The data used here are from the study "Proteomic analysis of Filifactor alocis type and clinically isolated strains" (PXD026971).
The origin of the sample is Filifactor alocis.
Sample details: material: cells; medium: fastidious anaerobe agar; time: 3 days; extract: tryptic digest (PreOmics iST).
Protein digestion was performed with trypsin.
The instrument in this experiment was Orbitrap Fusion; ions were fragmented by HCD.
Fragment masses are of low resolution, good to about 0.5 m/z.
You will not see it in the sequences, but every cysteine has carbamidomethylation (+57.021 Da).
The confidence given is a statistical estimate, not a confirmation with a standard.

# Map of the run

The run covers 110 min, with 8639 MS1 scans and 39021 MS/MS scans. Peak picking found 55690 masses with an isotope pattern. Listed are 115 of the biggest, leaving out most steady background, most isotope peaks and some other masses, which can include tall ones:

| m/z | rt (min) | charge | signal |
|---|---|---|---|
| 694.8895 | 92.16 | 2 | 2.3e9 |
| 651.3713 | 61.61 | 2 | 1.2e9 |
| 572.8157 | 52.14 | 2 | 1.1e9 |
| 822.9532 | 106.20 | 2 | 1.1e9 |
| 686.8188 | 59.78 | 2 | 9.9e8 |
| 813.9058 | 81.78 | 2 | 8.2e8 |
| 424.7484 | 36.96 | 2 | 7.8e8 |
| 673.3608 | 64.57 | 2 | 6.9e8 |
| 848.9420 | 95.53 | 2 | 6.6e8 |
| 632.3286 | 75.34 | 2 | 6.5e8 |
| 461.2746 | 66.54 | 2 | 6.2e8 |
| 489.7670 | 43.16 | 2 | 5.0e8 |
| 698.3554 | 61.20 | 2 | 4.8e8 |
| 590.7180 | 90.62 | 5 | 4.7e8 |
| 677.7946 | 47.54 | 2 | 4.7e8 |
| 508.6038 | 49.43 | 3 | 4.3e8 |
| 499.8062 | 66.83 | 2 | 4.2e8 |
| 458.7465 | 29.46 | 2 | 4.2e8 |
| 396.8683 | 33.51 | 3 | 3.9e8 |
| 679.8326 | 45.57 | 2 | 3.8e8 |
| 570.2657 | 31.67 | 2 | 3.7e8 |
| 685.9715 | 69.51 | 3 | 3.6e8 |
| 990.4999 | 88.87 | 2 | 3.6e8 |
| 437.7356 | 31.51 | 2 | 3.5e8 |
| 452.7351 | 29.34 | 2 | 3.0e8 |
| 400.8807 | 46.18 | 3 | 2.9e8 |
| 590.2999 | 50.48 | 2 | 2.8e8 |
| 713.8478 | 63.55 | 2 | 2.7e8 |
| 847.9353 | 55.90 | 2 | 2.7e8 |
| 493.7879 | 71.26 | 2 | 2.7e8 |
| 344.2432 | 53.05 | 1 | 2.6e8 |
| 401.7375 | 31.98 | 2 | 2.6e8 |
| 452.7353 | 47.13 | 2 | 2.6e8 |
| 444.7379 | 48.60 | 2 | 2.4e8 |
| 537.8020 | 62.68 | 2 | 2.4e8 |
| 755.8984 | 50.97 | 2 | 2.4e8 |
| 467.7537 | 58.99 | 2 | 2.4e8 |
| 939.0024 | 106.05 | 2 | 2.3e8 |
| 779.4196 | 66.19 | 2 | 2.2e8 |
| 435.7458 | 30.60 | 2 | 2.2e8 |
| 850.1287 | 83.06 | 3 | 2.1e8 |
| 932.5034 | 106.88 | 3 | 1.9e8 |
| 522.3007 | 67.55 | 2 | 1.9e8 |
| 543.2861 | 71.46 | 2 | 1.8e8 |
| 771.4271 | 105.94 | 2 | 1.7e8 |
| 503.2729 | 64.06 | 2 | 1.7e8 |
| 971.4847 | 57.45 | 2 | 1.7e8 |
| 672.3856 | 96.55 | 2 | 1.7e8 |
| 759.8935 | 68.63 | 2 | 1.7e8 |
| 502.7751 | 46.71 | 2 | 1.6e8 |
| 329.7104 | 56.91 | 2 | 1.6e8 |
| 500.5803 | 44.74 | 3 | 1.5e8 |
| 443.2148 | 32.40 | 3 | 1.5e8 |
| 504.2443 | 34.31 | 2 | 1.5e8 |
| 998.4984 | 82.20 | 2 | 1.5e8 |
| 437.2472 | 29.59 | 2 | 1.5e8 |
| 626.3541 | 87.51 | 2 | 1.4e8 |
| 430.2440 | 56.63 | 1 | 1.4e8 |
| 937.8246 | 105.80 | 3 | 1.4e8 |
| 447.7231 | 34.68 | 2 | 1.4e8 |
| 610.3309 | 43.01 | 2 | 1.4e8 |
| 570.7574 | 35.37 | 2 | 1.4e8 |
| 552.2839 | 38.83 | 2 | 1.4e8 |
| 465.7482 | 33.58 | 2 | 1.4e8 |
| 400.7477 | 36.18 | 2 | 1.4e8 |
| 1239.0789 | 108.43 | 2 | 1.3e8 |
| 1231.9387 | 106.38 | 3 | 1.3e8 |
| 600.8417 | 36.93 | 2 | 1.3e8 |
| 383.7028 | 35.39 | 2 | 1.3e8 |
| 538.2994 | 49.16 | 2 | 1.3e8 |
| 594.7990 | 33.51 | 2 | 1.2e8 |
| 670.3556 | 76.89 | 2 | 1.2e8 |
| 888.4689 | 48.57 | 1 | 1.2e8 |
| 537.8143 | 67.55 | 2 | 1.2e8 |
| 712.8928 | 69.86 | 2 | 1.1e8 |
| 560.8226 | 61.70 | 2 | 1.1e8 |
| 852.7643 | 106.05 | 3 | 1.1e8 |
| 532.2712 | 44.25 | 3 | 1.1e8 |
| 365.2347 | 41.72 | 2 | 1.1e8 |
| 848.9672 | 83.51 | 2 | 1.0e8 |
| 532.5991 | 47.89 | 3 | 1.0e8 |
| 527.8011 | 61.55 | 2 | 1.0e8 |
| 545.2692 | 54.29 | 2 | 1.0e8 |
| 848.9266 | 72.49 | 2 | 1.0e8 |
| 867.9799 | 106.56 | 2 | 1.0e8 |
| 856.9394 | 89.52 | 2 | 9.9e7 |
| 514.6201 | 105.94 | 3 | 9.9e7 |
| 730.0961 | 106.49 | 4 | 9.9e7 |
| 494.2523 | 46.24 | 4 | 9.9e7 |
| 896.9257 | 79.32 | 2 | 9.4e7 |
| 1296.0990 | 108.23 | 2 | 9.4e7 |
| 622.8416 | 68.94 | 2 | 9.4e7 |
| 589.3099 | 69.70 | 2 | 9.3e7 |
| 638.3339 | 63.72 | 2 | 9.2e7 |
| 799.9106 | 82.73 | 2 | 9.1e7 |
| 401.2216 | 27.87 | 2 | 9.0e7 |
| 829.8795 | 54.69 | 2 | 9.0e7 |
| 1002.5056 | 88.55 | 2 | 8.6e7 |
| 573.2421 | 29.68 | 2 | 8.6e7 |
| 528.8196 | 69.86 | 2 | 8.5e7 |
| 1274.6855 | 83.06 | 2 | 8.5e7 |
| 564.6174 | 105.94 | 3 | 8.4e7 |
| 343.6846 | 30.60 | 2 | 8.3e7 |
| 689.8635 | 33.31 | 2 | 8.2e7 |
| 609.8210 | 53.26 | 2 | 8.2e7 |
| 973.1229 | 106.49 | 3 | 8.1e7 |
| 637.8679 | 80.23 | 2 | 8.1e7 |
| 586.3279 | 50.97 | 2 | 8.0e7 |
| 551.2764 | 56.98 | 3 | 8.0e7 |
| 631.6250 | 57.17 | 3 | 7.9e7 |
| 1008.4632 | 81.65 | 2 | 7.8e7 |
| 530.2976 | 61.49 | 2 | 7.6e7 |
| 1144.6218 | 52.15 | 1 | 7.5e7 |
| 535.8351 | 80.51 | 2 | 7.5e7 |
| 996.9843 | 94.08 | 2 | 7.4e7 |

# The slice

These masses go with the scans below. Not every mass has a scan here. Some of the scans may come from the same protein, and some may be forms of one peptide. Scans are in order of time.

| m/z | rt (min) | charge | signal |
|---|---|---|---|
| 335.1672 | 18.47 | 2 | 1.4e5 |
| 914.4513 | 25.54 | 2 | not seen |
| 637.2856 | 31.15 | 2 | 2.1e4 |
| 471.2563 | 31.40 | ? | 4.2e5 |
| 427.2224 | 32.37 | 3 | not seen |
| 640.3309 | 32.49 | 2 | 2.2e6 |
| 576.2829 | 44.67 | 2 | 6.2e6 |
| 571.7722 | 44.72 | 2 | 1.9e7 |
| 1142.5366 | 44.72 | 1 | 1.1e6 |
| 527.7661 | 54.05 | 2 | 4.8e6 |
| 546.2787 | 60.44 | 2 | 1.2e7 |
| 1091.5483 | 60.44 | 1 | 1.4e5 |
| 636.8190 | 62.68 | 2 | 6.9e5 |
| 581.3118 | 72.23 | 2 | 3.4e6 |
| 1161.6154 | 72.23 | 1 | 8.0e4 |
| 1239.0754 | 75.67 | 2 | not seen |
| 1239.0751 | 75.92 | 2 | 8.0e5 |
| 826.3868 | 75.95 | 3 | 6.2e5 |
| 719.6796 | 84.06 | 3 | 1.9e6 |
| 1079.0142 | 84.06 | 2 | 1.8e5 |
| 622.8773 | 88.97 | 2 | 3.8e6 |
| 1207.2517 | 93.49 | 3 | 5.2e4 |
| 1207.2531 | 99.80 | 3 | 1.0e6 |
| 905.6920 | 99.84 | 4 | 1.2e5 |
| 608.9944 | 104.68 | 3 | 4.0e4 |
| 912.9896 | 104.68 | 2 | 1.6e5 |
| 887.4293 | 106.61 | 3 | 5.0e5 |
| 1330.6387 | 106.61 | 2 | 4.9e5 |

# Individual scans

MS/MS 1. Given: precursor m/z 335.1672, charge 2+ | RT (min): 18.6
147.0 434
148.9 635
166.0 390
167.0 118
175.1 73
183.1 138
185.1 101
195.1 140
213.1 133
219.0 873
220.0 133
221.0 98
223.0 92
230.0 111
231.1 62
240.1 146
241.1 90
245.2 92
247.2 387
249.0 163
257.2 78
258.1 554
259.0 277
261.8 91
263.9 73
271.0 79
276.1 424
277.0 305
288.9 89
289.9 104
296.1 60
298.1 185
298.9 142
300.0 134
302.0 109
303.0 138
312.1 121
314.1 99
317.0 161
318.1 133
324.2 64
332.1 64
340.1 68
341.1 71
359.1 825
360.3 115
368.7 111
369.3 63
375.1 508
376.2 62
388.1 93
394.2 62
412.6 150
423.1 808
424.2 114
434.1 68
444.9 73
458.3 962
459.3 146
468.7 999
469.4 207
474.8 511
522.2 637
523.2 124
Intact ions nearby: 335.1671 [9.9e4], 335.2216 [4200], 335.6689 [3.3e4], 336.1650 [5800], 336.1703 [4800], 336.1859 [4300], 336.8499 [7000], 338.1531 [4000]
Likeliest peptide: none found

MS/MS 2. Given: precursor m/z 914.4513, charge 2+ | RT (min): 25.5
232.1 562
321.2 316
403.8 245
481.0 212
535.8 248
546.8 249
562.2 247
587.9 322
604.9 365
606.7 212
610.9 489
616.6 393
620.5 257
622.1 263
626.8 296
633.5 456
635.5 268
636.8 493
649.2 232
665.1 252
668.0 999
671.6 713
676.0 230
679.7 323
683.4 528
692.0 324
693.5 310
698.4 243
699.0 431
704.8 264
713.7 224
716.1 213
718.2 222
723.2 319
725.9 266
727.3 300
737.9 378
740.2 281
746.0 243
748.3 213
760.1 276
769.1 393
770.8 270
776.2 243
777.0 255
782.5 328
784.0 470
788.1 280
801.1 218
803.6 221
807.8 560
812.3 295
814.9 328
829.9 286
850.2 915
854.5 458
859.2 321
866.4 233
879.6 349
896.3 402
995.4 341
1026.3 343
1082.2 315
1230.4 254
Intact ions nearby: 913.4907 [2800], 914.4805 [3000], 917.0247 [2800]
Likeliest peptide: none found

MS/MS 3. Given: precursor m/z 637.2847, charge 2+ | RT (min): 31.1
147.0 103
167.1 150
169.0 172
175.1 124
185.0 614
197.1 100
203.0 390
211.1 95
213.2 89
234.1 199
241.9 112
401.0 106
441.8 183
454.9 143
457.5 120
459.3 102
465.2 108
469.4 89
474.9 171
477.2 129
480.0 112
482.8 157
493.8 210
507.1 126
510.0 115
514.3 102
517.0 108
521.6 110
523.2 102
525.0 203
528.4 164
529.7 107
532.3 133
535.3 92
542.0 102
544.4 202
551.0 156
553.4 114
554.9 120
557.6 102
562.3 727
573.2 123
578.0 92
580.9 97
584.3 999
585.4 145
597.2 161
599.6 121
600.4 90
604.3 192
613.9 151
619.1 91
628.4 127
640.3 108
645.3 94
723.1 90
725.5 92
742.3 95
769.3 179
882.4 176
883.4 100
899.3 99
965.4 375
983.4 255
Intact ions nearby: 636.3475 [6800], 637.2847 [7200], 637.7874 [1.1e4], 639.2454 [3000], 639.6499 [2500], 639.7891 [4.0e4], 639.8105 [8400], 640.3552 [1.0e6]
Likeliest peptide: unassigned

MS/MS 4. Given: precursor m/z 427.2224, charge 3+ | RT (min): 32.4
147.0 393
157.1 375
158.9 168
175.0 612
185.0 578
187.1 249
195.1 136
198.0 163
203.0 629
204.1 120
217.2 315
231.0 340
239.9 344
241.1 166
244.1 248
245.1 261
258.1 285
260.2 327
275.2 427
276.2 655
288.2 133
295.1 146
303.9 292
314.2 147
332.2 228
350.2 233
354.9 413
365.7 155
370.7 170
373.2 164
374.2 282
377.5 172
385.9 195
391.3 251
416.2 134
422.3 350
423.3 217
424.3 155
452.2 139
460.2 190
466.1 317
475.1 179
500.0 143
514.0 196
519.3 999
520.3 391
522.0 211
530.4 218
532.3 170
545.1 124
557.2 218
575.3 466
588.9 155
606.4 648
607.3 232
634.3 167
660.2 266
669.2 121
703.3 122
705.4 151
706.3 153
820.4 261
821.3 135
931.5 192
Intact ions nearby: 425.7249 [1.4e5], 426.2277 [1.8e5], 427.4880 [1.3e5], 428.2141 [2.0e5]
Likeliest peptide: TTEQDVSPFKK, secure
Peak labels: 147.0 y_1 | 275.2 y_2 | 422.3 y_3 | 519.3 y_4 | 260.2 y_4++ | 606.4 y_5 | 303.9 y_5++ | 705.4 y_6 | 820.4 y_7 | 203.0 b_2 | 332.2 b_3 | 460.2 b_4 | 575.3 b_5 | 288.2 b_5++ | 931.5 y_8-NH3 | 185.0 b_2-H2O | 557.2 b_5-H2O | 175.0 a_2 | 520.3 y_4 M+1 | 607.3 y_5 M+1 | 821.3 y_7 M+1

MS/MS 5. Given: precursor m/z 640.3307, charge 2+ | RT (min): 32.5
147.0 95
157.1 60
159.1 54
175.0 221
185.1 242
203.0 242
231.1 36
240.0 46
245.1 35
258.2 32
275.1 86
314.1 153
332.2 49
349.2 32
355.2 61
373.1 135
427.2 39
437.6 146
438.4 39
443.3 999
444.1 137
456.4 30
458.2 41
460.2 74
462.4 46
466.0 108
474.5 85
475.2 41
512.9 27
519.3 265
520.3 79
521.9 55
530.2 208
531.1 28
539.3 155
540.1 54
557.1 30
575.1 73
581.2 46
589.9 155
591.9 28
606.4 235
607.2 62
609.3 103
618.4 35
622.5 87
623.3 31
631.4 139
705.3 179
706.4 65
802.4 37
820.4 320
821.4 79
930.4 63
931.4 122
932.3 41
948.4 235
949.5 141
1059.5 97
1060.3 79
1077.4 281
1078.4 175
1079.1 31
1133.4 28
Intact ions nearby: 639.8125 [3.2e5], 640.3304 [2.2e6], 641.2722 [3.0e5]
Same neutral mass as scan 4, in a different charge state and at about the same time. Recurring here: that scan's b_4, b_5, y_1, y_2, y_4, y_5, y_6 and y_7.
Likeliest peptide: TTEQDVSPFKK, secure
Peak labels: 147.0 y_1 | 275.1 y_2 | 519.3 y_4 | 606.4 y_5 | 705.3 y_6 | 820.4 y_7 | 948.4 y_8 | 1077.4 y_9 | 539.3 y_9++ | 589.9 y_10++ | 203.0 b_2 | 332.2 b_3 | 460.2 b_4 | 575.1 b_5 | 1133.4 b_10 | 258.2 y_2-NH3 | 802.4 y_7-H2O | 930.4 y_8-H2O | 931.4 y_8-NH3 | 1059.5 y_9-H2O | 530.2 y_9-H2O++ | 185.1 b_2-H2O | 314.1 b_3-H2O | 557.1 b_5-H2O | 175.0 a_2 | 631.4 p-H2O++ | 520.3 y_4 M+1 | 607.2 y_5 M+1 | 706.4 y_6 M+1 | 821.4 y_7 M+1 | 932.3 y_8-NH3 M+1 | 949.5 y_8 M+1 | 1078.4 y_9 M+1

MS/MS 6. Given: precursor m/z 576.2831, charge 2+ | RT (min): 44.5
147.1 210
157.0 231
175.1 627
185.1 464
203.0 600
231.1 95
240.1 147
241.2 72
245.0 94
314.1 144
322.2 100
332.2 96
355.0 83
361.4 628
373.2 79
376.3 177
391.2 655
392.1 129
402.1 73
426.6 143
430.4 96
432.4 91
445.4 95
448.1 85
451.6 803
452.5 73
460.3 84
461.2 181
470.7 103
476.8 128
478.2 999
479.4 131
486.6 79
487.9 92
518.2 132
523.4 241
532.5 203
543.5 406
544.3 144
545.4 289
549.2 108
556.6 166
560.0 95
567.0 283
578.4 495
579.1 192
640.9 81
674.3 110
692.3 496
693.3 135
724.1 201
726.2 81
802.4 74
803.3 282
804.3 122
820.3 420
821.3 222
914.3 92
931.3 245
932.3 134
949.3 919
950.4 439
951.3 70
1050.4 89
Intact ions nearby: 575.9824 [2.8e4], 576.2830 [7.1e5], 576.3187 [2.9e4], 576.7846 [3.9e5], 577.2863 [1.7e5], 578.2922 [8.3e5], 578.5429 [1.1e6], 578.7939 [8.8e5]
Against scan 4, this peptide measures about 128.09 Da lighter. Shared peaks include scan 4's b_2, b_3 and y_1. Moved by the same mass: scan 4's y_4 to 391.2 (y_3 here), y_5 to 478.2 (y_4 here), y_7 to 692.3 (y_6 here).
Likeliest peptide: TTEQDVSPFK, secure
Peak labels: 147.1 y_1 | 391.2 y_3 | 478.2 y_4 | 692.3 y_6 | 820.3 y_7 | 949.3 y_8 | 1050.4 y_9 | 203.0 b_2 | 332.2 b_3 | 373.2 y_3-H2O | 461.2 y_4-NH3 | 802.4 y_7-H2O | 185.1 b_2-H2O | 314.1 b_3-H2O | 175.1 a_2 | 460.3 b_4 or y_4-H2O | 674.3 b_6 or y_6-H2O | 392.1 y_3 M+1 | 479.4 y_4 M+1 | 693.3 y_6 M+1 | 821.3 y_7 M+1 | 950.4 y_8 M+1

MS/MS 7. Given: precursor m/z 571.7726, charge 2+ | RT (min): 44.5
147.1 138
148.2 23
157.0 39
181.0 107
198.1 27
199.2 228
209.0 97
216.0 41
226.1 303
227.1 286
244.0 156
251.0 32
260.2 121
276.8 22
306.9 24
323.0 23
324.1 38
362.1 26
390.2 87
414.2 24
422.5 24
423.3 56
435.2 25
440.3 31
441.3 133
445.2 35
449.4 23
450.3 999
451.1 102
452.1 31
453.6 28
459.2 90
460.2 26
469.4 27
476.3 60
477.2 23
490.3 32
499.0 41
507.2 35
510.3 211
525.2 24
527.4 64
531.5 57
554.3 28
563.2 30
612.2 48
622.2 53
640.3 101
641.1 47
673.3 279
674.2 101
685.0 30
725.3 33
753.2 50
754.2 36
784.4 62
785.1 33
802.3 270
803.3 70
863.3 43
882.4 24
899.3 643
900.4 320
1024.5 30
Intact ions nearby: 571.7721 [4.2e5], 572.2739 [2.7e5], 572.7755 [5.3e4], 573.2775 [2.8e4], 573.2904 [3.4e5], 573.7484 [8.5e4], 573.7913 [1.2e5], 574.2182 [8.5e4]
Likeliest peptide: ENPEYSYIK, secure
Peak labels: 147.1 y_1 | 260.2 y_2 | 423.3 y_3 | 510.3 y_4 | 673.3 y_5 | 802.3 y_6 | 899.3 y_7 | 450.3 y_7++ | 507.2 y_8++ | 244.0 b_2 | 784.4 y_6-H2O | 882.4 y_7-NH3 | 441.3 y_7-H2O++ | 226.1 b_2-H2O | 323.0 b_3-H2O | 324.1 b_3-NH3 | 216.0 a_2 | 674.2 y_5 M+1 | 803.3 y_6 M+1 | 900.4 y_7 M+1

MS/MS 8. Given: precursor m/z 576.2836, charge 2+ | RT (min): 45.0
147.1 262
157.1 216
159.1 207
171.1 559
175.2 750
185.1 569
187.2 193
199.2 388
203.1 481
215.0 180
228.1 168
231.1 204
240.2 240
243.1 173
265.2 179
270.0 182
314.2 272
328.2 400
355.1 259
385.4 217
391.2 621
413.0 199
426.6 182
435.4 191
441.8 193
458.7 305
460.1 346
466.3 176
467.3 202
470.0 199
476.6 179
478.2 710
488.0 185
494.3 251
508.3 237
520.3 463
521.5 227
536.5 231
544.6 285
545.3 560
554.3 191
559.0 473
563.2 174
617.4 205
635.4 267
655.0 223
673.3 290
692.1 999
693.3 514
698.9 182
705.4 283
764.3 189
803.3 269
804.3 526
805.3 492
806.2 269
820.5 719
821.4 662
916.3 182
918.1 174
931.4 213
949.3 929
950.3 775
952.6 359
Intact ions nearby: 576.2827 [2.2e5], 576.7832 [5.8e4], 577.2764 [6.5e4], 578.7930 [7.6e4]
The same precursor as scan 6 and at about the same time. Shared peaks include that scan's b_2, y_1, y_3, y_4, y_6, y_7 and y_8.
Likeliest peptide: TTEQDVSPFK, secure
Peak labels: 147.1 y_1 | 391.2 y_3 | 478.2 y_4 | 692.1 y_6 | 820.5 y_7 | 949.3 y_8 | 203.1 b_2 | 460.1 b_4 | 803.3 y_7-NH3 | 185.1 b_2-H2O | 175.2 a_2 | 693.3 y_6 M+1

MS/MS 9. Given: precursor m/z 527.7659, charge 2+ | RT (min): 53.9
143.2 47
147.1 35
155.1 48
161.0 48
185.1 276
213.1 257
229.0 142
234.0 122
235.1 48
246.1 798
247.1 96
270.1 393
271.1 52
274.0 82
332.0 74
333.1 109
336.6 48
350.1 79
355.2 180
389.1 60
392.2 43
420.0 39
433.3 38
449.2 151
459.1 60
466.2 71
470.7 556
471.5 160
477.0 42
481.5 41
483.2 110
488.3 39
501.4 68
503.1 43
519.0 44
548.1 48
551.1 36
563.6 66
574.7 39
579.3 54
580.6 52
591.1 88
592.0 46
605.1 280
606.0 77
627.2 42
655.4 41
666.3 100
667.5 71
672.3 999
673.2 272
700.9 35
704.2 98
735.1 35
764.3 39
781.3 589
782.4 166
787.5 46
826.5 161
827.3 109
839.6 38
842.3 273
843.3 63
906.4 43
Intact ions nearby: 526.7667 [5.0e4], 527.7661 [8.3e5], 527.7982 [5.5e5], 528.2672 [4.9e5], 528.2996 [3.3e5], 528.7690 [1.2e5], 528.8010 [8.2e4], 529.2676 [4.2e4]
Likeliest peptide: CIDSFVVSK, favoured
Peak labels: 147.1 y_1 | 234.0 y_2 | 333.1 y_3 | 579.3 y_5 | 666.3 y_6 | 781.3 y_7 | 274.0 b_2 | 389.1 b_3 | 764.3 y_7-NH3 | 605.1 b_5-H2O | 704.2 b_6-H2O | 246.1 a_2 | 606.0 b_5-H2O M+1 | 782.4 y_7 M+1

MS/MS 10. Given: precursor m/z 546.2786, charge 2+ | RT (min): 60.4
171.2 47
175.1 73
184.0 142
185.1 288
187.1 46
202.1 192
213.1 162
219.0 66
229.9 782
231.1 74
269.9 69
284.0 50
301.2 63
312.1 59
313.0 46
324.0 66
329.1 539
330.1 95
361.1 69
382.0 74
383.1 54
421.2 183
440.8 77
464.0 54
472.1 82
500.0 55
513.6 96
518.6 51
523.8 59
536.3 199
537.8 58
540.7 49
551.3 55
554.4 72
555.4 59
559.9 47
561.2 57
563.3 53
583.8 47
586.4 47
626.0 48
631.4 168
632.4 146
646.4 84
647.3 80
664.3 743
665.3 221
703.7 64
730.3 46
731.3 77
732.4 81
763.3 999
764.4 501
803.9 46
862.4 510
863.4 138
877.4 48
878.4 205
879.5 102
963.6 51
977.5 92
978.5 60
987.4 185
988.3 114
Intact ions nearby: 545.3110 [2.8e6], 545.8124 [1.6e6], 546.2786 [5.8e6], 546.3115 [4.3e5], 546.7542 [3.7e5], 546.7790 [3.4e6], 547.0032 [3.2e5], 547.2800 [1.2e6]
Likeliest peptide: NDVVQDFVR, secure
Peak labels: 175.1 y_1 | 421.2 y_3 | 536.3 y_4 | 664.3 y_5 | 763.3 y_6 | 862.4 y_7 | 977.5 y_8 | 229.9 b_2 | 329.1 b_3 | 213.1 b_2-NH3 | 312.1 b_3-NH3 | 202.1 a_2 | 301.2 a_3 | 665.3 y_5 M+1 | 764.4 y_6 M+1 | 863.4 y_7 M+1 | 978.5 y_8 M+1

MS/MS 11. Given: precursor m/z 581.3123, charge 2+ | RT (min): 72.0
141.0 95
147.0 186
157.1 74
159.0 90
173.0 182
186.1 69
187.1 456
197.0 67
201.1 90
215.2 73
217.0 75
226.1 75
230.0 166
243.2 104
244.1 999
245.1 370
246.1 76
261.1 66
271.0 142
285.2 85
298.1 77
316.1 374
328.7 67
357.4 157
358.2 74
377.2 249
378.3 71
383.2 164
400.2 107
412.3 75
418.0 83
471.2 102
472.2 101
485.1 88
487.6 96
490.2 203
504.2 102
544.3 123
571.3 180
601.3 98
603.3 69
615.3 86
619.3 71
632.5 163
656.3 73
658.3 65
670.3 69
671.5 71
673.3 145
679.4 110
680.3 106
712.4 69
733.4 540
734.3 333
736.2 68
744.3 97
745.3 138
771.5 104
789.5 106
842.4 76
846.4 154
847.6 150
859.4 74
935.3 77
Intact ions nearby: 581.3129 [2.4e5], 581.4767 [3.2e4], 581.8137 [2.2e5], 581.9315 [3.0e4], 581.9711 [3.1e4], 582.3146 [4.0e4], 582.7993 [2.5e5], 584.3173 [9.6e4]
Likeliest peptide: ADEITQFIPK, secure
Peak labels: 147.0 y_1 | 244.1 y_2 | 504.2 y_4 | 632.5 y_5 | 733.4 y_6 | 846.4 y_7 | 187.1 b_2 | 316.1 b_3 | 658.3 b_6 | 226.1 y_2-H2O | 615.3 y_5-NH3 | 298.1 b_3-H2O | 159.0 a_2 | 734.3 y_6 M+1

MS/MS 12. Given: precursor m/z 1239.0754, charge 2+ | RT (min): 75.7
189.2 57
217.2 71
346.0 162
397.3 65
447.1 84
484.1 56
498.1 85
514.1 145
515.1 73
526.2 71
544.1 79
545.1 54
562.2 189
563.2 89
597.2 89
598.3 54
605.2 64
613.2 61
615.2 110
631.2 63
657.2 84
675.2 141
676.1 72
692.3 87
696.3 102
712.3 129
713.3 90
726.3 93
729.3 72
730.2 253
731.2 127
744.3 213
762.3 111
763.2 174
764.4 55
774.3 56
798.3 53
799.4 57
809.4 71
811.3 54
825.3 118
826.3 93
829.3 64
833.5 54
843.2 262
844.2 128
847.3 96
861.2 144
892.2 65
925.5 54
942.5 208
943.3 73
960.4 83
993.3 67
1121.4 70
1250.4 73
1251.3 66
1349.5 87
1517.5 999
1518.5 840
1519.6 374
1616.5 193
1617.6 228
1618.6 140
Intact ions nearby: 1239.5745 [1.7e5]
Likeliest peptide: SEETDLSVVPAVEQTEASDVEDK, secure
Peak labels: 605.2 y_5 | 692.3 y_6 | 763.2 y_7 | 892.2 y_8 | 993.3 y_9 | 1121.4 y_10 | 1250.4 y_11 | 1349.5 y_12 | 1517.5 y_14 | 1616.5 y_15 | 217.2 b_2 | 346.0 b_3 | 447.1 b_4 | 562.2 b_5 | 675.2 b_6 | 762.3 b_7 | 861.2 b_8 | 960.4 b_9 | 544.1 b_5-H2O | 657.2 b_6-H2O | 744.3 b_7-H2O | 843.2 b_8-H2O | 942.5 b_9-H2O | 189.2 a_2 | 563.2 b_5 M+1 | 676.1 b_6 M+1 | 764.4 y_7 M+1 | 844.2 b_8-H2O M+1 | 943.3 b_9-H2O M+1 | 1251.3 y_11 M+1 | 1518.5 y_14 M+1 | 1617.6 y_15 M+1

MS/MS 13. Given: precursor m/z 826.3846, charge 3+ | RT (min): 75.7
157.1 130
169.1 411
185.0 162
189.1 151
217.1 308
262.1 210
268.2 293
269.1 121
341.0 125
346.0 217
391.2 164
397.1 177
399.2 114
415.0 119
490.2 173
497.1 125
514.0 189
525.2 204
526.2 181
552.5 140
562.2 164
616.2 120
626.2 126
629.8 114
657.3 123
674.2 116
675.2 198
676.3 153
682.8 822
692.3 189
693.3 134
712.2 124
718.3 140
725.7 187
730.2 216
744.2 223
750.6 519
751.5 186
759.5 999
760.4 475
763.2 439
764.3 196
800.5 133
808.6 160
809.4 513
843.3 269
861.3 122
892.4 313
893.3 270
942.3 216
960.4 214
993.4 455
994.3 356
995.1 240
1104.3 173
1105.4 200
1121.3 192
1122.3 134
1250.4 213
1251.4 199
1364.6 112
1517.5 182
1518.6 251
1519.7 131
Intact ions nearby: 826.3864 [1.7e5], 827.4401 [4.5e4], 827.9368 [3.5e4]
The same neutral mass as scan 12, at another charge and at about the same time. Recurring here: scan 12's b_5, b_8, b_9, y_6, y_7, y_8, y_9 and y_11.
Likeliest peptide: SEETDLSVVPAVEQTEASDVEDK, secure
Peak labels: 262.1 y_2 | 391.2 y_3 | 490.2 y_4 | 692.3 y_6 | 763.2 y_7 | 892.4 y_8 | 993.4 y_9 | 497.1 y_9++ | 1250.4 y_11 | 626.2 y_11++ | 759.5 y_14++ | 809.4 y_15++ | 217.1 b_2 | 346.0 b_3 | 562.2 b_5 | 861.3 b_8 | 960.4 b_9 | 674.2 y_6-H2O | 744.2 b_7-H2O | 843.3 b_8-H2O | 942.3 b_9-H2O | 189.1 a_2 | 675.2 b_6 or y_12++ | 764.3 y_7 M+1 | 994.3 y_9 M+1 | 1251.4 y_11 M+1

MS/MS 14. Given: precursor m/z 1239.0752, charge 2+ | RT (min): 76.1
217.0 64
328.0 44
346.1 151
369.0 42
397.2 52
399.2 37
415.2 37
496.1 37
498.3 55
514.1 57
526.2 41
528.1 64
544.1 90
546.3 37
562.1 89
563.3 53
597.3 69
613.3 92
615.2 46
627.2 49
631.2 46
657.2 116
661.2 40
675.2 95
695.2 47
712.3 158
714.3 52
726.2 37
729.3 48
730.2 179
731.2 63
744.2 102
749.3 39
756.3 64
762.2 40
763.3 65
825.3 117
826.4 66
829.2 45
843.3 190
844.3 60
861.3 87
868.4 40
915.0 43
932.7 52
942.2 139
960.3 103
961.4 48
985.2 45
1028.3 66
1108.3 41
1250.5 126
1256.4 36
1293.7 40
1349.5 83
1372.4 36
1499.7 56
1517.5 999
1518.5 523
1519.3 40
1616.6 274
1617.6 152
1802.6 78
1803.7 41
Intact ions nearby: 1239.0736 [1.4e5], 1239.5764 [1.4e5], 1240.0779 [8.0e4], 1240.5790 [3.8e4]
The same precursor as scan 12 and at about the same time. Recurring here: that scan's b_7, b_8, b_9, y_7, y_11, y_12, y_14 and y_15.
Likeliest peptide: SEETDLSVVPAVEQTEASDVEDK, probable
Peak labels: 763.3 y_7 | 1250.5 y_11 | 1349.5 y_12 | 1517.5 y_14 | 1616.6 y_15 | 217.0 b_2 | 346.1 b_3 | 562.1 b_5 | 675.2 b_6 | 762.2 b_7 | 861.3 b_8 | 960.3 b_9 | 1499.7 y_14-H2O | 328.0 b_3-H2O | 544.1 b_5-H2O | 657.2 b_6-H2O | 744.2 b_7-H2O | 843.3 b_8-H2O | 961.4 b_9 M+1 | 1518.5 y_14 M+1 | 1617.6 y_15 M+1

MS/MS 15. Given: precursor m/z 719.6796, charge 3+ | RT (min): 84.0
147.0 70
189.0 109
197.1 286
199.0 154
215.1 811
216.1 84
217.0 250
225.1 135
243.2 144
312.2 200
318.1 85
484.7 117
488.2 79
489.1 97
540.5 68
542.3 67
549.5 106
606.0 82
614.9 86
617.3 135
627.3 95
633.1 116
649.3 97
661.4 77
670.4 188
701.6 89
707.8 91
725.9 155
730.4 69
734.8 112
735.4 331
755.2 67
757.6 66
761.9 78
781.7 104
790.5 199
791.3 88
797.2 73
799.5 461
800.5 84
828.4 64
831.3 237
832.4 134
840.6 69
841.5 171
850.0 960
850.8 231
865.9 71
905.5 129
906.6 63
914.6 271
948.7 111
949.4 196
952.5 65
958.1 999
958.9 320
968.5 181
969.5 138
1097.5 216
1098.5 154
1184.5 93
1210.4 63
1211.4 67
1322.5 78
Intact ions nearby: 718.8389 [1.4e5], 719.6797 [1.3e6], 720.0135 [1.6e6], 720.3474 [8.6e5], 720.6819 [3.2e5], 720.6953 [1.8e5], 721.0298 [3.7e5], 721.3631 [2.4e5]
Likeliest peptide: ELSETEEEIEHTLENNLK, secure
Peak labels: 147.0 y_1 | 488.2 y_4 | 617.3 y_5 | 730.4 y_6 | 831.3 y_7 | 968.5 y_8 | 1097.5 y_9 | 549.5 y_9++ | 606.0 y_10++ | 670.4 y_11++ | 734.8 y_12++ | 799.5 y_13++ | 850.0 y_14++ | 914.6 y_15++ | 958.1 y_16++ | 661.4 y_11-H2O++ | 725.9 y_12-H2O++ | 790.5 y_13-H2O++ | 905.5 y_15-H2O++ | 225.1 b_2-H2O | 312.2 b_3-H2O | 542.3 b_5-H2O | 761.9 b_13-H2O++ | 215.1 a_2 | 243.2 b_2 or y_2-NH3 | 832.4 y_7 M+1 | 969.5 y_8 M+1 | 1098.5 y_9 M+1

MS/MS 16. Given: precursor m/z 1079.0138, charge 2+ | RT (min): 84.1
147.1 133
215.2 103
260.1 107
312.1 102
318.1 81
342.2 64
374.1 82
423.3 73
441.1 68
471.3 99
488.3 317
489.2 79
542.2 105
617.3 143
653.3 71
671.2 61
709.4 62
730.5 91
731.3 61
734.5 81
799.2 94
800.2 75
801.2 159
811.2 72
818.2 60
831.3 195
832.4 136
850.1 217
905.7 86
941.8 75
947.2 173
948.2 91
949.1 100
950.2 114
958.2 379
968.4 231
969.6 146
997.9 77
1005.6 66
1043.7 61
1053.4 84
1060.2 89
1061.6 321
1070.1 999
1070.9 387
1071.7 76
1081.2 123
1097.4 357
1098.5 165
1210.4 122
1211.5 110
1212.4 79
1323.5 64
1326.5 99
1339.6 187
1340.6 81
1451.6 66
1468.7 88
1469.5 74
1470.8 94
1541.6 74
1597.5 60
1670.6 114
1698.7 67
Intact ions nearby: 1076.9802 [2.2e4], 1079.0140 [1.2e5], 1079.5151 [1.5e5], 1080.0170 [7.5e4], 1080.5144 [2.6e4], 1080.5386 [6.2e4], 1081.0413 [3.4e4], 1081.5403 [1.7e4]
Same neutral mass as scan 15, at another charge and at about the same time. Shared peaks include scan 15's y_5, y_6, y_7, y_8, y_9, y_13++, y_14++ and y_16++.
Likeliest peptide: ELSETEEEIEHTLENNLK, secure
Peak labels: 147.1 y_1 | 260.1 y_2 | 374.1 y_3 | 488.3 y_4 | 617.3 y_5 | 730.5 y_6 | 831.3 y_7 | 968.4 y_8 | 1097.4 y_9 | 1210.4 y_10 | 1339.6 y_11 | 1468.7 y_12 | 799.2 y_13++ | 1698.7 y_14 | 850.1 y_14++ | 958.2 y_16++ | 818.2 b_7 | 947.2 b_8 | 1326.5 b_11 | 1451.6 y_12-NH3 | 312.1 b_3-H2O | 441.1 b_4-H2O | 542.2 b_5-H2O | 671.2 b_6-H2O | 801.2 b_7-NH3 | 215.2 a_2 | 1070.1 p-H2O++ | 489.2 y_4 M+1 | 948.2 b_8 M+1 | 969.6 y_8 M+1 | 1098.5 y_9 M+1 | 1211.5 y_10 M+1 | 1340.6 y_11 M+1

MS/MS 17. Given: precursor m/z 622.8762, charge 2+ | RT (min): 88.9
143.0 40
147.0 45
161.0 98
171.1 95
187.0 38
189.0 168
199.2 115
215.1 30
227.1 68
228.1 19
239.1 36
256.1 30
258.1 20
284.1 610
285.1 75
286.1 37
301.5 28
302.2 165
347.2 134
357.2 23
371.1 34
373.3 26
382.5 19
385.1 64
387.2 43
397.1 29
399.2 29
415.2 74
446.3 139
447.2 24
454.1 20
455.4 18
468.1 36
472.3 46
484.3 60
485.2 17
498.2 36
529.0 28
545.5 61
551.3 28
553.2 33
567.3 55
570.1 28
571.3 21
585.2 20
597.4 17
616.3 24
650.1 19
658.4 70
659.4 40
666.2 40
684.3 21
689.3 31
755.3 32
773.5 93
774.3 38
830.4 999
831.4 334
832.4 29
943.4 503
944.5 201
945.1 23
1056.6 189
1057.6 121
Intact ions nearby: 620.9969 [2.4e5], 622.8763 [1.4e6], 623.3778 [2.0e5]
Likeliest peptide: STLIGDIVVSLK, secure
Peak labels: 147.0 y_1 | 347.2 y_3 | 446.3 y_4 | 658.4 y_6 | 773.5 y_7 | 830.4 y_8 | 943.4 y_9 | 1056.6 y_10 | 189.0 b_2 | 302.2 b_3 | 415.2 b_4 | 171.1 b_2-H2O | 284.1 b_3-H2O | 397.1 b_4-H2O | 161.0 a_2 | 447.2 y_4 M+1 | 659.4 y_6 M+1 | 774.3 y_7 M+1 | 831.4 y_8 M+1 | 944.5 y_9 M+1 | 1057.6 y_10 M+1

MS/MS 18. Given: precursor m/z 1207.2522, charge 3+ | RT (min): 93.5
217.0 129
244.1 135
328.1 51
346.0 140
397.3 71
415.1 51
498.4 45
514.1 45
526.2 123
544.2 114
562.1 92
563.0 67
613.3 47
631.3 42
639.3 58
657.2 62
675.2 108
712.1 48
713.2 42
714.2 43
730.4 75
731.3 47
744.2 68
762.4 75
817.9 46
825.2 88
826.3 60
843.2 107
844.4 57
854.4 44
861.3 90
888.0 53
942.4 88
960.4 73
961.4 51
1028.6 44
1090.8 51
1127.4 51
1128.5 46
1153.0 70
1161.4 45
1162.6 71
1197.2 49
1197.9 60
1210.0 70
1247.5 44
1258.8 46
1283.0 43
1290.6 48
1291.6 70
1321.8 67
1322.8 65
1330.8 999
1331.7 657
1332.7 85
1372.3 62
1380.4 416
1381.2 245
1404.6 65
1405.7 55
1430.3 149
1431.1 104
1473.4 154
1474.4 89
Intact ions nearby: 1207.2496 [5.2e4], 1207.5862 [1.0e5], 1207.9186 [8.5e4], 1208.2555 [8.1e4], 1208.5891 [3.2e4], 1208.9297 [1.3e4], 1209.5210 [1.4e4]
Against scan 12, the neutral mass is about 1142.60 Da heavier. Recurring here: scan 12's b_2, b_3, b_5, b_6, b_8 and b_9.
Likeliest peptide: SEETDLSVVPAVEQTEASDVEDKADEITQFIPK, probable
Peak labels: 244.1 y_2 | 1161.4 y_10 | 1404.6 y_12 | 1197.2 y_21++ | 1330.8 y_24++ | 1380.4 y_25++ | 1473.4 y_27++ | 217.0 b_2 | 346.0 b_3 | 562.1 b_5 | 675.2 b_6 | 861.3 b_8 | 960.4 b_9 | 328.1 b_3-H2O | 544.2 b_5-H2O | 657.2 b_6-H2O | 744.2 b_7-H2O | 843.2 b_8-H2O | 942.4 b_9-H2O | 844.4 b_8-H2O M+1 | 961.4 b_9 M+1 | 1405.7 y_12 M+1

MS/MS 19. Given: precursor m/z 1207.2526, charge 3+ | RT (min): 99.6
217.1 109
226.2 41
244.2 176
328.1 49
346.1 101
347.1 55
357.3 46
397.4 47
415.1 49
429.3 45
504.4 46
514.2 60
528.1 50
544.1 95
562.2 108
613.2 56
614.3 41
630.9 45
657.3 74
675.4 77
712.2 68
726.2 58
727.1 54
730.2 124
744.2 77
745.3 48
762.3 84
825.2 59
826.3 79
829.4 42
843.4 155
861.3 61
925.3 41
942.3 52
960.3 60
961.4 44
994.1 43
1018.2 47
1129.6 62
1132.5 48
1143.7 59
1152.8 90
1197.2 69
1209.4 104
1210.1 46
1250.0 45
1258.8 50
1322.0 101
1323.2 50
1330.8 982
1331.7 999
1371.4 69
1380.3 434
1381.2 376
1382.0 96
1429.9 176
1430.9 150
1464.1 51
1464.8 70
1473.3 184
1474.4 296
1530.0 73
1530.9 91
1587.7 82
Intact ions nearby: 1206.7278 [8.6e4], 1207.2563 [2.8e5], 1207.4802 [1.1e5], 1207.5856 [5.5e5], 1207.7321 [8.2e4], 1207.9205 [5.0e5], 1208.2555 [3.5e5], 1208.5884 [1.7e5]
The same precursor as scan 18, but 6 min later. Shared peaks include scan 18's b_6, b_8, b_9, y_2, y_21++, y_24++, y_25++ and y_27++.
Likeliest peptide: SEETDLSVVPAVEQTEASDVEDKADEITQFIPK, probable
Peak labels: 244.2 y_2 | 357.3 y_3 | 504.4 y_4 | 1018.2 y_18++ | 1132.5 y_20++ | 1197.2 y_21++ | 1330.8 y_24++ | 1380.3 y_25++ | 1429.9 y_26++ | 1473.3 y_27++ | 1530.0 y_28++ | 1587.7 y_29++ | 217.1 b_2 | 346.1 b_3 | 562.2 b_5 | 675.4 b_6 | 762.3 b_7 | 861.3 b_8 | 960.3 b_9 | 226.2 y_2-H2O | 829.4 y_7-NH3 | 328.1 b_3-H2O | 657.3 b_6-H2O | 744.2 b_7-H2O | 843.4 b_8-H2O | 1322.0 y_24-NH3++ or y_24-H2O++ | 961.4 b_9 M+1

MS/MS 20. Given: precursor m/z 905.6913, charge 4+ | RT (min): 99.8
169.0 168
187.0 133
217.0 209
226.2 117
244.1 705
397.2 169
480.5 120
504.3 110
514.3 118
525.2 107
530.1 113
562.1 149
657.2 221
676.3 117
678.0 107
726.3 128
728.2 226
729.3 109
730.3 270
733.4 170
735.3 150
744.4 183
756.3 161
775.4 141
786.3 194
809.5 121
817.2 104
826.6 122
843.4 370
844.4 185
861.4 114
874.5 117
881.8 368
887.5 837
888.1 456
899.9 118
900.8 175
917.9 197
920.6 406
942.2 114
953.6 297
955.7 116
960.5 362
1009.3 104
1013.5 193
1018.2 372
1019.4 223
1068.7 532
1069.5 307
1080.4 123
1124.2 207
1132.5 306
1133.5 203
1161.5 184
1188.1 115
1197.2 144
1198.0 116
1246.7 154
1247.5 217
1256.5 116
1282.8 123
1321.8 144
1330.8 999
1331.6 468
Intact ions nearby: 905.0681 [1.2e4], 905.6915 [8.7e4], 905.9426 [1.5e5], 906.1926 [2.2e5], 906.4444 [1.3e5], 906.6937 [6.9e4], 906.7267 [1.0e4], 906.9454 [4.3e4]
Same neutral mass as scan 19, at another charge and at about the same time. The peaks in common include scan 19's b_8, b_9, y_2, y_4, y_18++, y_20++, y_21++ and y_24++.
Likeliest peptide: SEETDLSVVPAVEQTEASDVEDKADEITQFIPK, secure
Peak labels: 244.1 y_2 | 504.3 y_4 | 733.4 y_6 | 1161.5 y_10 | 874.5 y_15++ | 917.9 y_16++ | 1018.2 y_18++ | 1068.7 y_19++ | 1132.5 y_20++ | 1197.2 y_21++ | 1246.7 y_22++ | 1330.8 y_24++ | 887.5 y_24+++ | 920.6 y_25+++ | 217.0 b_2 | 562.1 b_5 | 861.4 b_8 | 960.5 b_9 | 226.2 y_2-H2O | 657.2 b_6-H2O | 843.4 b_8-H2O | 953.6 y_17++ or y_26+++ | 844.4 b_8-H2O M+1

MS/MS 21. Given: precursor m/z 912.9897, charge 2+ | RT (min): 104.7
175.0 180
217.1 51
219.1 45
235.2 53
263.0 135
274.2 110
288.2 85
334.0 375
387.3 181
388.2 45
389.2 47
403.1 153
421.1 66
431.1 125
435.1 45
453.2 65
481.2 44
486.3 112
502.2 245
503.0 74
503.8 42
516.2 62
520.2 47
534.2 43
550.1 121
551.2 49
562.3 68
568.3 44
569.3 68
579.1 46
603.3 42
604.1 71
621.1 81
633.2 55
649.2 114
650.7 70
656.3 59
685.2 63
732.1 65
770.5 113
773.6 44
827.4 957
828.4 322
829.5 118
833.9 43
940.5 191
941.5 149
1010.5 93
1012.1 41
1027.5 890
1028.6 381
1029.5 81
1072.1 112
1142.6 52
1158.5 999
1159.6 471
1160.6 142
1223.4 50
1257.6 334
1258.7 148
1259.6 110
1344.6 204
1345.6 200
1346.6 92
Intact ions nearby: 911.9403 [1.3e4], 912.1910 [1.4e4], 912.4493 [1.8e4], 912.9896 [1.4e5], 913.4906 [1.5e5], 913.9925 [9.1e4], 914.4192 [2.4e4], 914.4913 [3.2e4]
Likeliest peptide: FDAFSVMSIGNGIVIVR, secure
Peak labels: 175.0 y_1 | 274.2 y_2 | 387.3 y_3 | 486.3 y_4 | 656.3 y_6 | 770.5 y_7 | 827.4 y_8 | 940.5 y_9 | 1027.5 y_10 | 1158.5 y_11 | 1257.6 y_12 | 1344.6 y_13 | 263.0 b_2 | 334.0 b_3 | 481.2 b_4 | 568.3 b_5 | 1010.5 y_10-NH3 | 550.1 b_5-H2O | 649.2 b_6-H2O | 453.2 a_4 | 388.2 y_3 M+1 | 828.4 y_8 M+1 | 1028.6 y_10 M+1 | 1159.6 y_11 M+1 | 1258.7 y_12 M+1 | 1345.6 y_13 M+1

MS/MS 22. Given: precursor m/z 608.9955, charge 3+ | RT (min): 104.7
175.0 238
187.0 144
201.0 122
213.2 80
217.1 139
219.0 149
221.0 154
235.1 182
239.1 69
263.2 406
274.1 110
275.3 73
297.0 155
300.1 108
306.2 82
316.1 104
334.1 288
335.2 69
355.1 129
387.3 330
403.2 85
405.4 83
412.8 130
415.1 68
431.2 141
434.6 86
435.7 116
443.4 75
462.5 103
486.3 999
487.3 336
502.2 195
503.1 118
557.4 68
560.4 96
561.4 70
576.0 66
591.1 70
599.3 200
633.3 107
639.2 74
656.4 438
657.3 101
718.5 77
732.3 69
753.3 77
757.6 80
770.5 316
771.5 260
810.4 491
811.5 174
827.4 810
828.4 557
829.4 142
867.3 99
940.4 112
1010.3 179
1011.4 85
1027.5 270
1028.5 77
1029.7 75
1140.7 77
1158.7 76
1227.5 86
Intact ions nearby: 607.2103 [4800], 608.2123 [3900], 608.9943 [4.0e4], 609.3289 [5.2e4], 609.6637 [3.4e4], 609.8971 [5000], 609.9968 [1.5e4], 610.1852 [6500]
The same neutral mass as scan 21, at another charge and at about the same time. The peaks in common include scan 21's y_3, y_4, y_6, y_7, y_8, y_9, y_10 and y_11.
Likeliest peptide: FDAFSVMSIGNGIVIVR, secure
Peak labels: 175.0 y_1 | 274.1 y_2 | 387.3 y_3 | 486.3 y_4 | 599.3 y_5 | 300.1 y_5++ | 656.4 y_6 | 770.5 y_7 | 827.4 y_8 | 940.4 y_9 | 1027.5 y_10 | 1158.7 y_11 | 263.2 b_2 | 334.1 b_3 | 443.4 b_8++ | 810.4 y_8-NH3 | 1140.7 y_11-H2O | 316.1 b_3-H2O | 867.3 b_8-H2O | 235.1 a_2 | 306.2 a_3 | 487.3 y_4 M+1 | 657.3 y_6 M+1 | 811.5 y_8-NH3 M+1 | 828.4 y_8 M+1 | 1028.5 y_10 M+1

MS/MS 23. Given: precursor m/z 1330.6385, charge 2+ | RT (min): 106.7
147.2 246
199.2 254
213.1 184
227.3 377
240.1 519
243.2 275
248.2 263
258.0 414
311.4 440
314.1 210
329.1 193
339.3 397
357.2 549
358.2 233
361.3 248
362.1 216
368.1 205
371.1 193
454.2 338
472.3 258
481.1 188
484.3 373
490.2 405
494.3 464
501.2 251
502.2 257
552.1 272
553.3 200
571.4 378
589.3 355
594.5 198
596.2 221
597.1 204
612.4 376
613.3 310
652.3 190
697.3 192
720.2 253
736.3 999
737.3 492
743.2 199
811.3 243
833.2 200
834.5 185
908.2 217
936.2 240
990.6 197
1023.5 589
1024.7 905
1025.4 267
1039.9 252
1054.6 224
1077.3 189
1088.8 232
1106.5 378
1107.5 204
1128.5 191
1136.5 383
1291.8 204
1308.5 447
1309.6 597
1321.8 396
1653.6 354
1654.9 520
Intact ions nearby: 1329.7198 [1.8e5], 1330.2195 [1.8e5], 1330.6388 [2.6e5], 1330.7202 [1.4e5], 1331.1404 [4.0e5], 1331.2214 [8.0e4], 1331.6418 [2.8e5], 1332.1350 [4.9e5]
Likeliest peptide: VGTVVDCEFSEEGDISSIFVELTK, secure
Peak labels: 147.2 y_1 | 248.2 y_2 | 361.3 y_3 | 490.2 y_4 | 589.3 y_5 | 736.3 y_6 | 1023.5 y_9 | 1136.5 y_10 | 1308.5 y_12 | 1653.6 y_15 | 258.0 b_3 | 357.2 b_4 | 571.4 b_6 | 472.3 y_4-H2O | 240.1 b_3-H2O | 329.1 a_4 | 1321.8 p-H2O++ | 737.3 y_6 M+1

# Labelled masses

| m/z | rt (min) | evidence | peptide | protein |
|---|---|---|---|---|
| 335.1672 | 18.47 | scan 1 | not assigned | - |
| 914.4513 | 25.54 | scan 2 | not assigned | - |
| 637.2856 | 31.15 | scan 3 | not assigned | - |
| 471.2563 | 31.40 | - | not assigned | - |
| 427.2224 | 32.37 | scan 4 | TTEQDVSPFKK | PRC-barrel domain-containing protein (D6GS56) |
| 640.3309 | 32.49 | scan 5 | TTEQDVSPFKK | PRC-barrel domain-containing protein (D6GS56) |
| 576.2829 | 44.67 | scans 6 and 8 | TTEQDVSPFK | PRC-barrel domain-containing protein (D6GS56) |
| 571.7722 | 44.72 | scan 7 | ENPEYSYIK | PRC-barrel domain-containing protein (D6GS56) |
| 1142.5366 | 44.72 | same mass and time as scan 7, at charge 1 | ENPEYSYIK | PRC-barrel domain-containing protein (D6GS56) |
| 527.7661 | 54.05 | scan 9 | CIDSFVVSK (uncertain) | PRC-barrel domain-containing protein (D6GS56), if the peptide is right |
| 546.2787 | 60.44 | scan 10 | NDVVQDFVR | PRC-barrel domain-containing protein (D6GS56) |
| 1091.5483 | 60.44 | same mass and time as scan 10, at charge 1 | NDVVQDFVR | PRC-barrel domain-containing protein (D6GS56) |
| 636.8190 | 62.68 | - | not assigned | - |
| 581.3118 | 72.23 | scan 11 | ADEITQFIPK | PRC-barrel domain-containing protein (D6GS56) |
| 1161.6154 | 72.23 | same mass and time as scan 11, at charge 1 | ADEITQFIPK | PRC-barrel domain-containing protein (D6GS56) |
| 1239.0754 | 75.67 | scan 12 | SEETDLSVVPAVEQTEASDVEDK | PRC-barrel domain-containing protein (D6GS56) |
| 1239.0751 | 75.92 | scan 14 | SEETDLSVVPAVEQTEASDVEDK | PRC-barrel domain-containing protein (D6GS56) |
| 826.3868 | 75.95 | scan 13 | SEETDLSVVPAVEQTEASDVEDK | PRC-barrel domain-containing protein (D6GS56) |
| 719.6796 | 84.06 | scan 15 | ELSETEEEIEHTLENNLK | PRC-barrel domain-containing protein (D6GS56) |
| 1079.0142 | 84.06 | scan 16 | ELSETEEEIEHTLENNLK | PRC-barrel domain-containing protein (D6GS56) |
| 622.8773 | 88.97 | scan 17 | STLIGDIVVSLK | PRC-barrel domain-containing protein (D6GS56) |
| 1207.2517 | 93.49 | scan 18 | SEETDLSVVPAVEQTEASDVEDKADEITQFIPK | PRC-barrel domain-containing protein (D6GS56) |
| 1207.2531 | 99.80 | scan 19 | SEETDLSVVPAVEQTEASDVEDKADEITQFIPK | PRC-barrel domain-containing protein (D6GS56) |
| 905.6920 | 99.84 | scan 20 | SEETDLSVVPAVEQTEASDVEDKADEITQFIPK | PRC-barrel domain-containing protein (D6GS56) |
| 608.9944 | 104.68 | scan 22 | FDAFSVMSIGNGIVIVR | PRC-barrel domain-containing protein (D6GS56) |
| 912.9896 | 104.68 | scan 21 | FDAFSVMSIGNGIVIVR | PRC-barrel domain-containing protein (D6GS56) |
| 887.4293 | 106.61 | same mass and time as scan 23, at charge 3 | VGTVVDCEFSEEGDISSIFVELTK | PRC-barrel domain-containing protein (D6GS56) |
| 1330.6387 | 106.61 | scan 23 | VGTVVDCEFSEEGDISSIFVELTK | PRC-barrel domain-containing protein (D6GS56) |

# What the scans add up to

- Scans 4, 5, 6, 7, 8, 10, 11, 12, 13, 14, 15, 16, 17, 18, 19, 20, 21, 22 and 23: 11 peptides of PRC-barrel domain-containing protein (HMPREF0389_00412, D6GS56). These scans cover residues 97-108, 112-135, 142-178, 181-189, 196-228 and 239-256 of its 404 residues. Scan 9 may belong here too.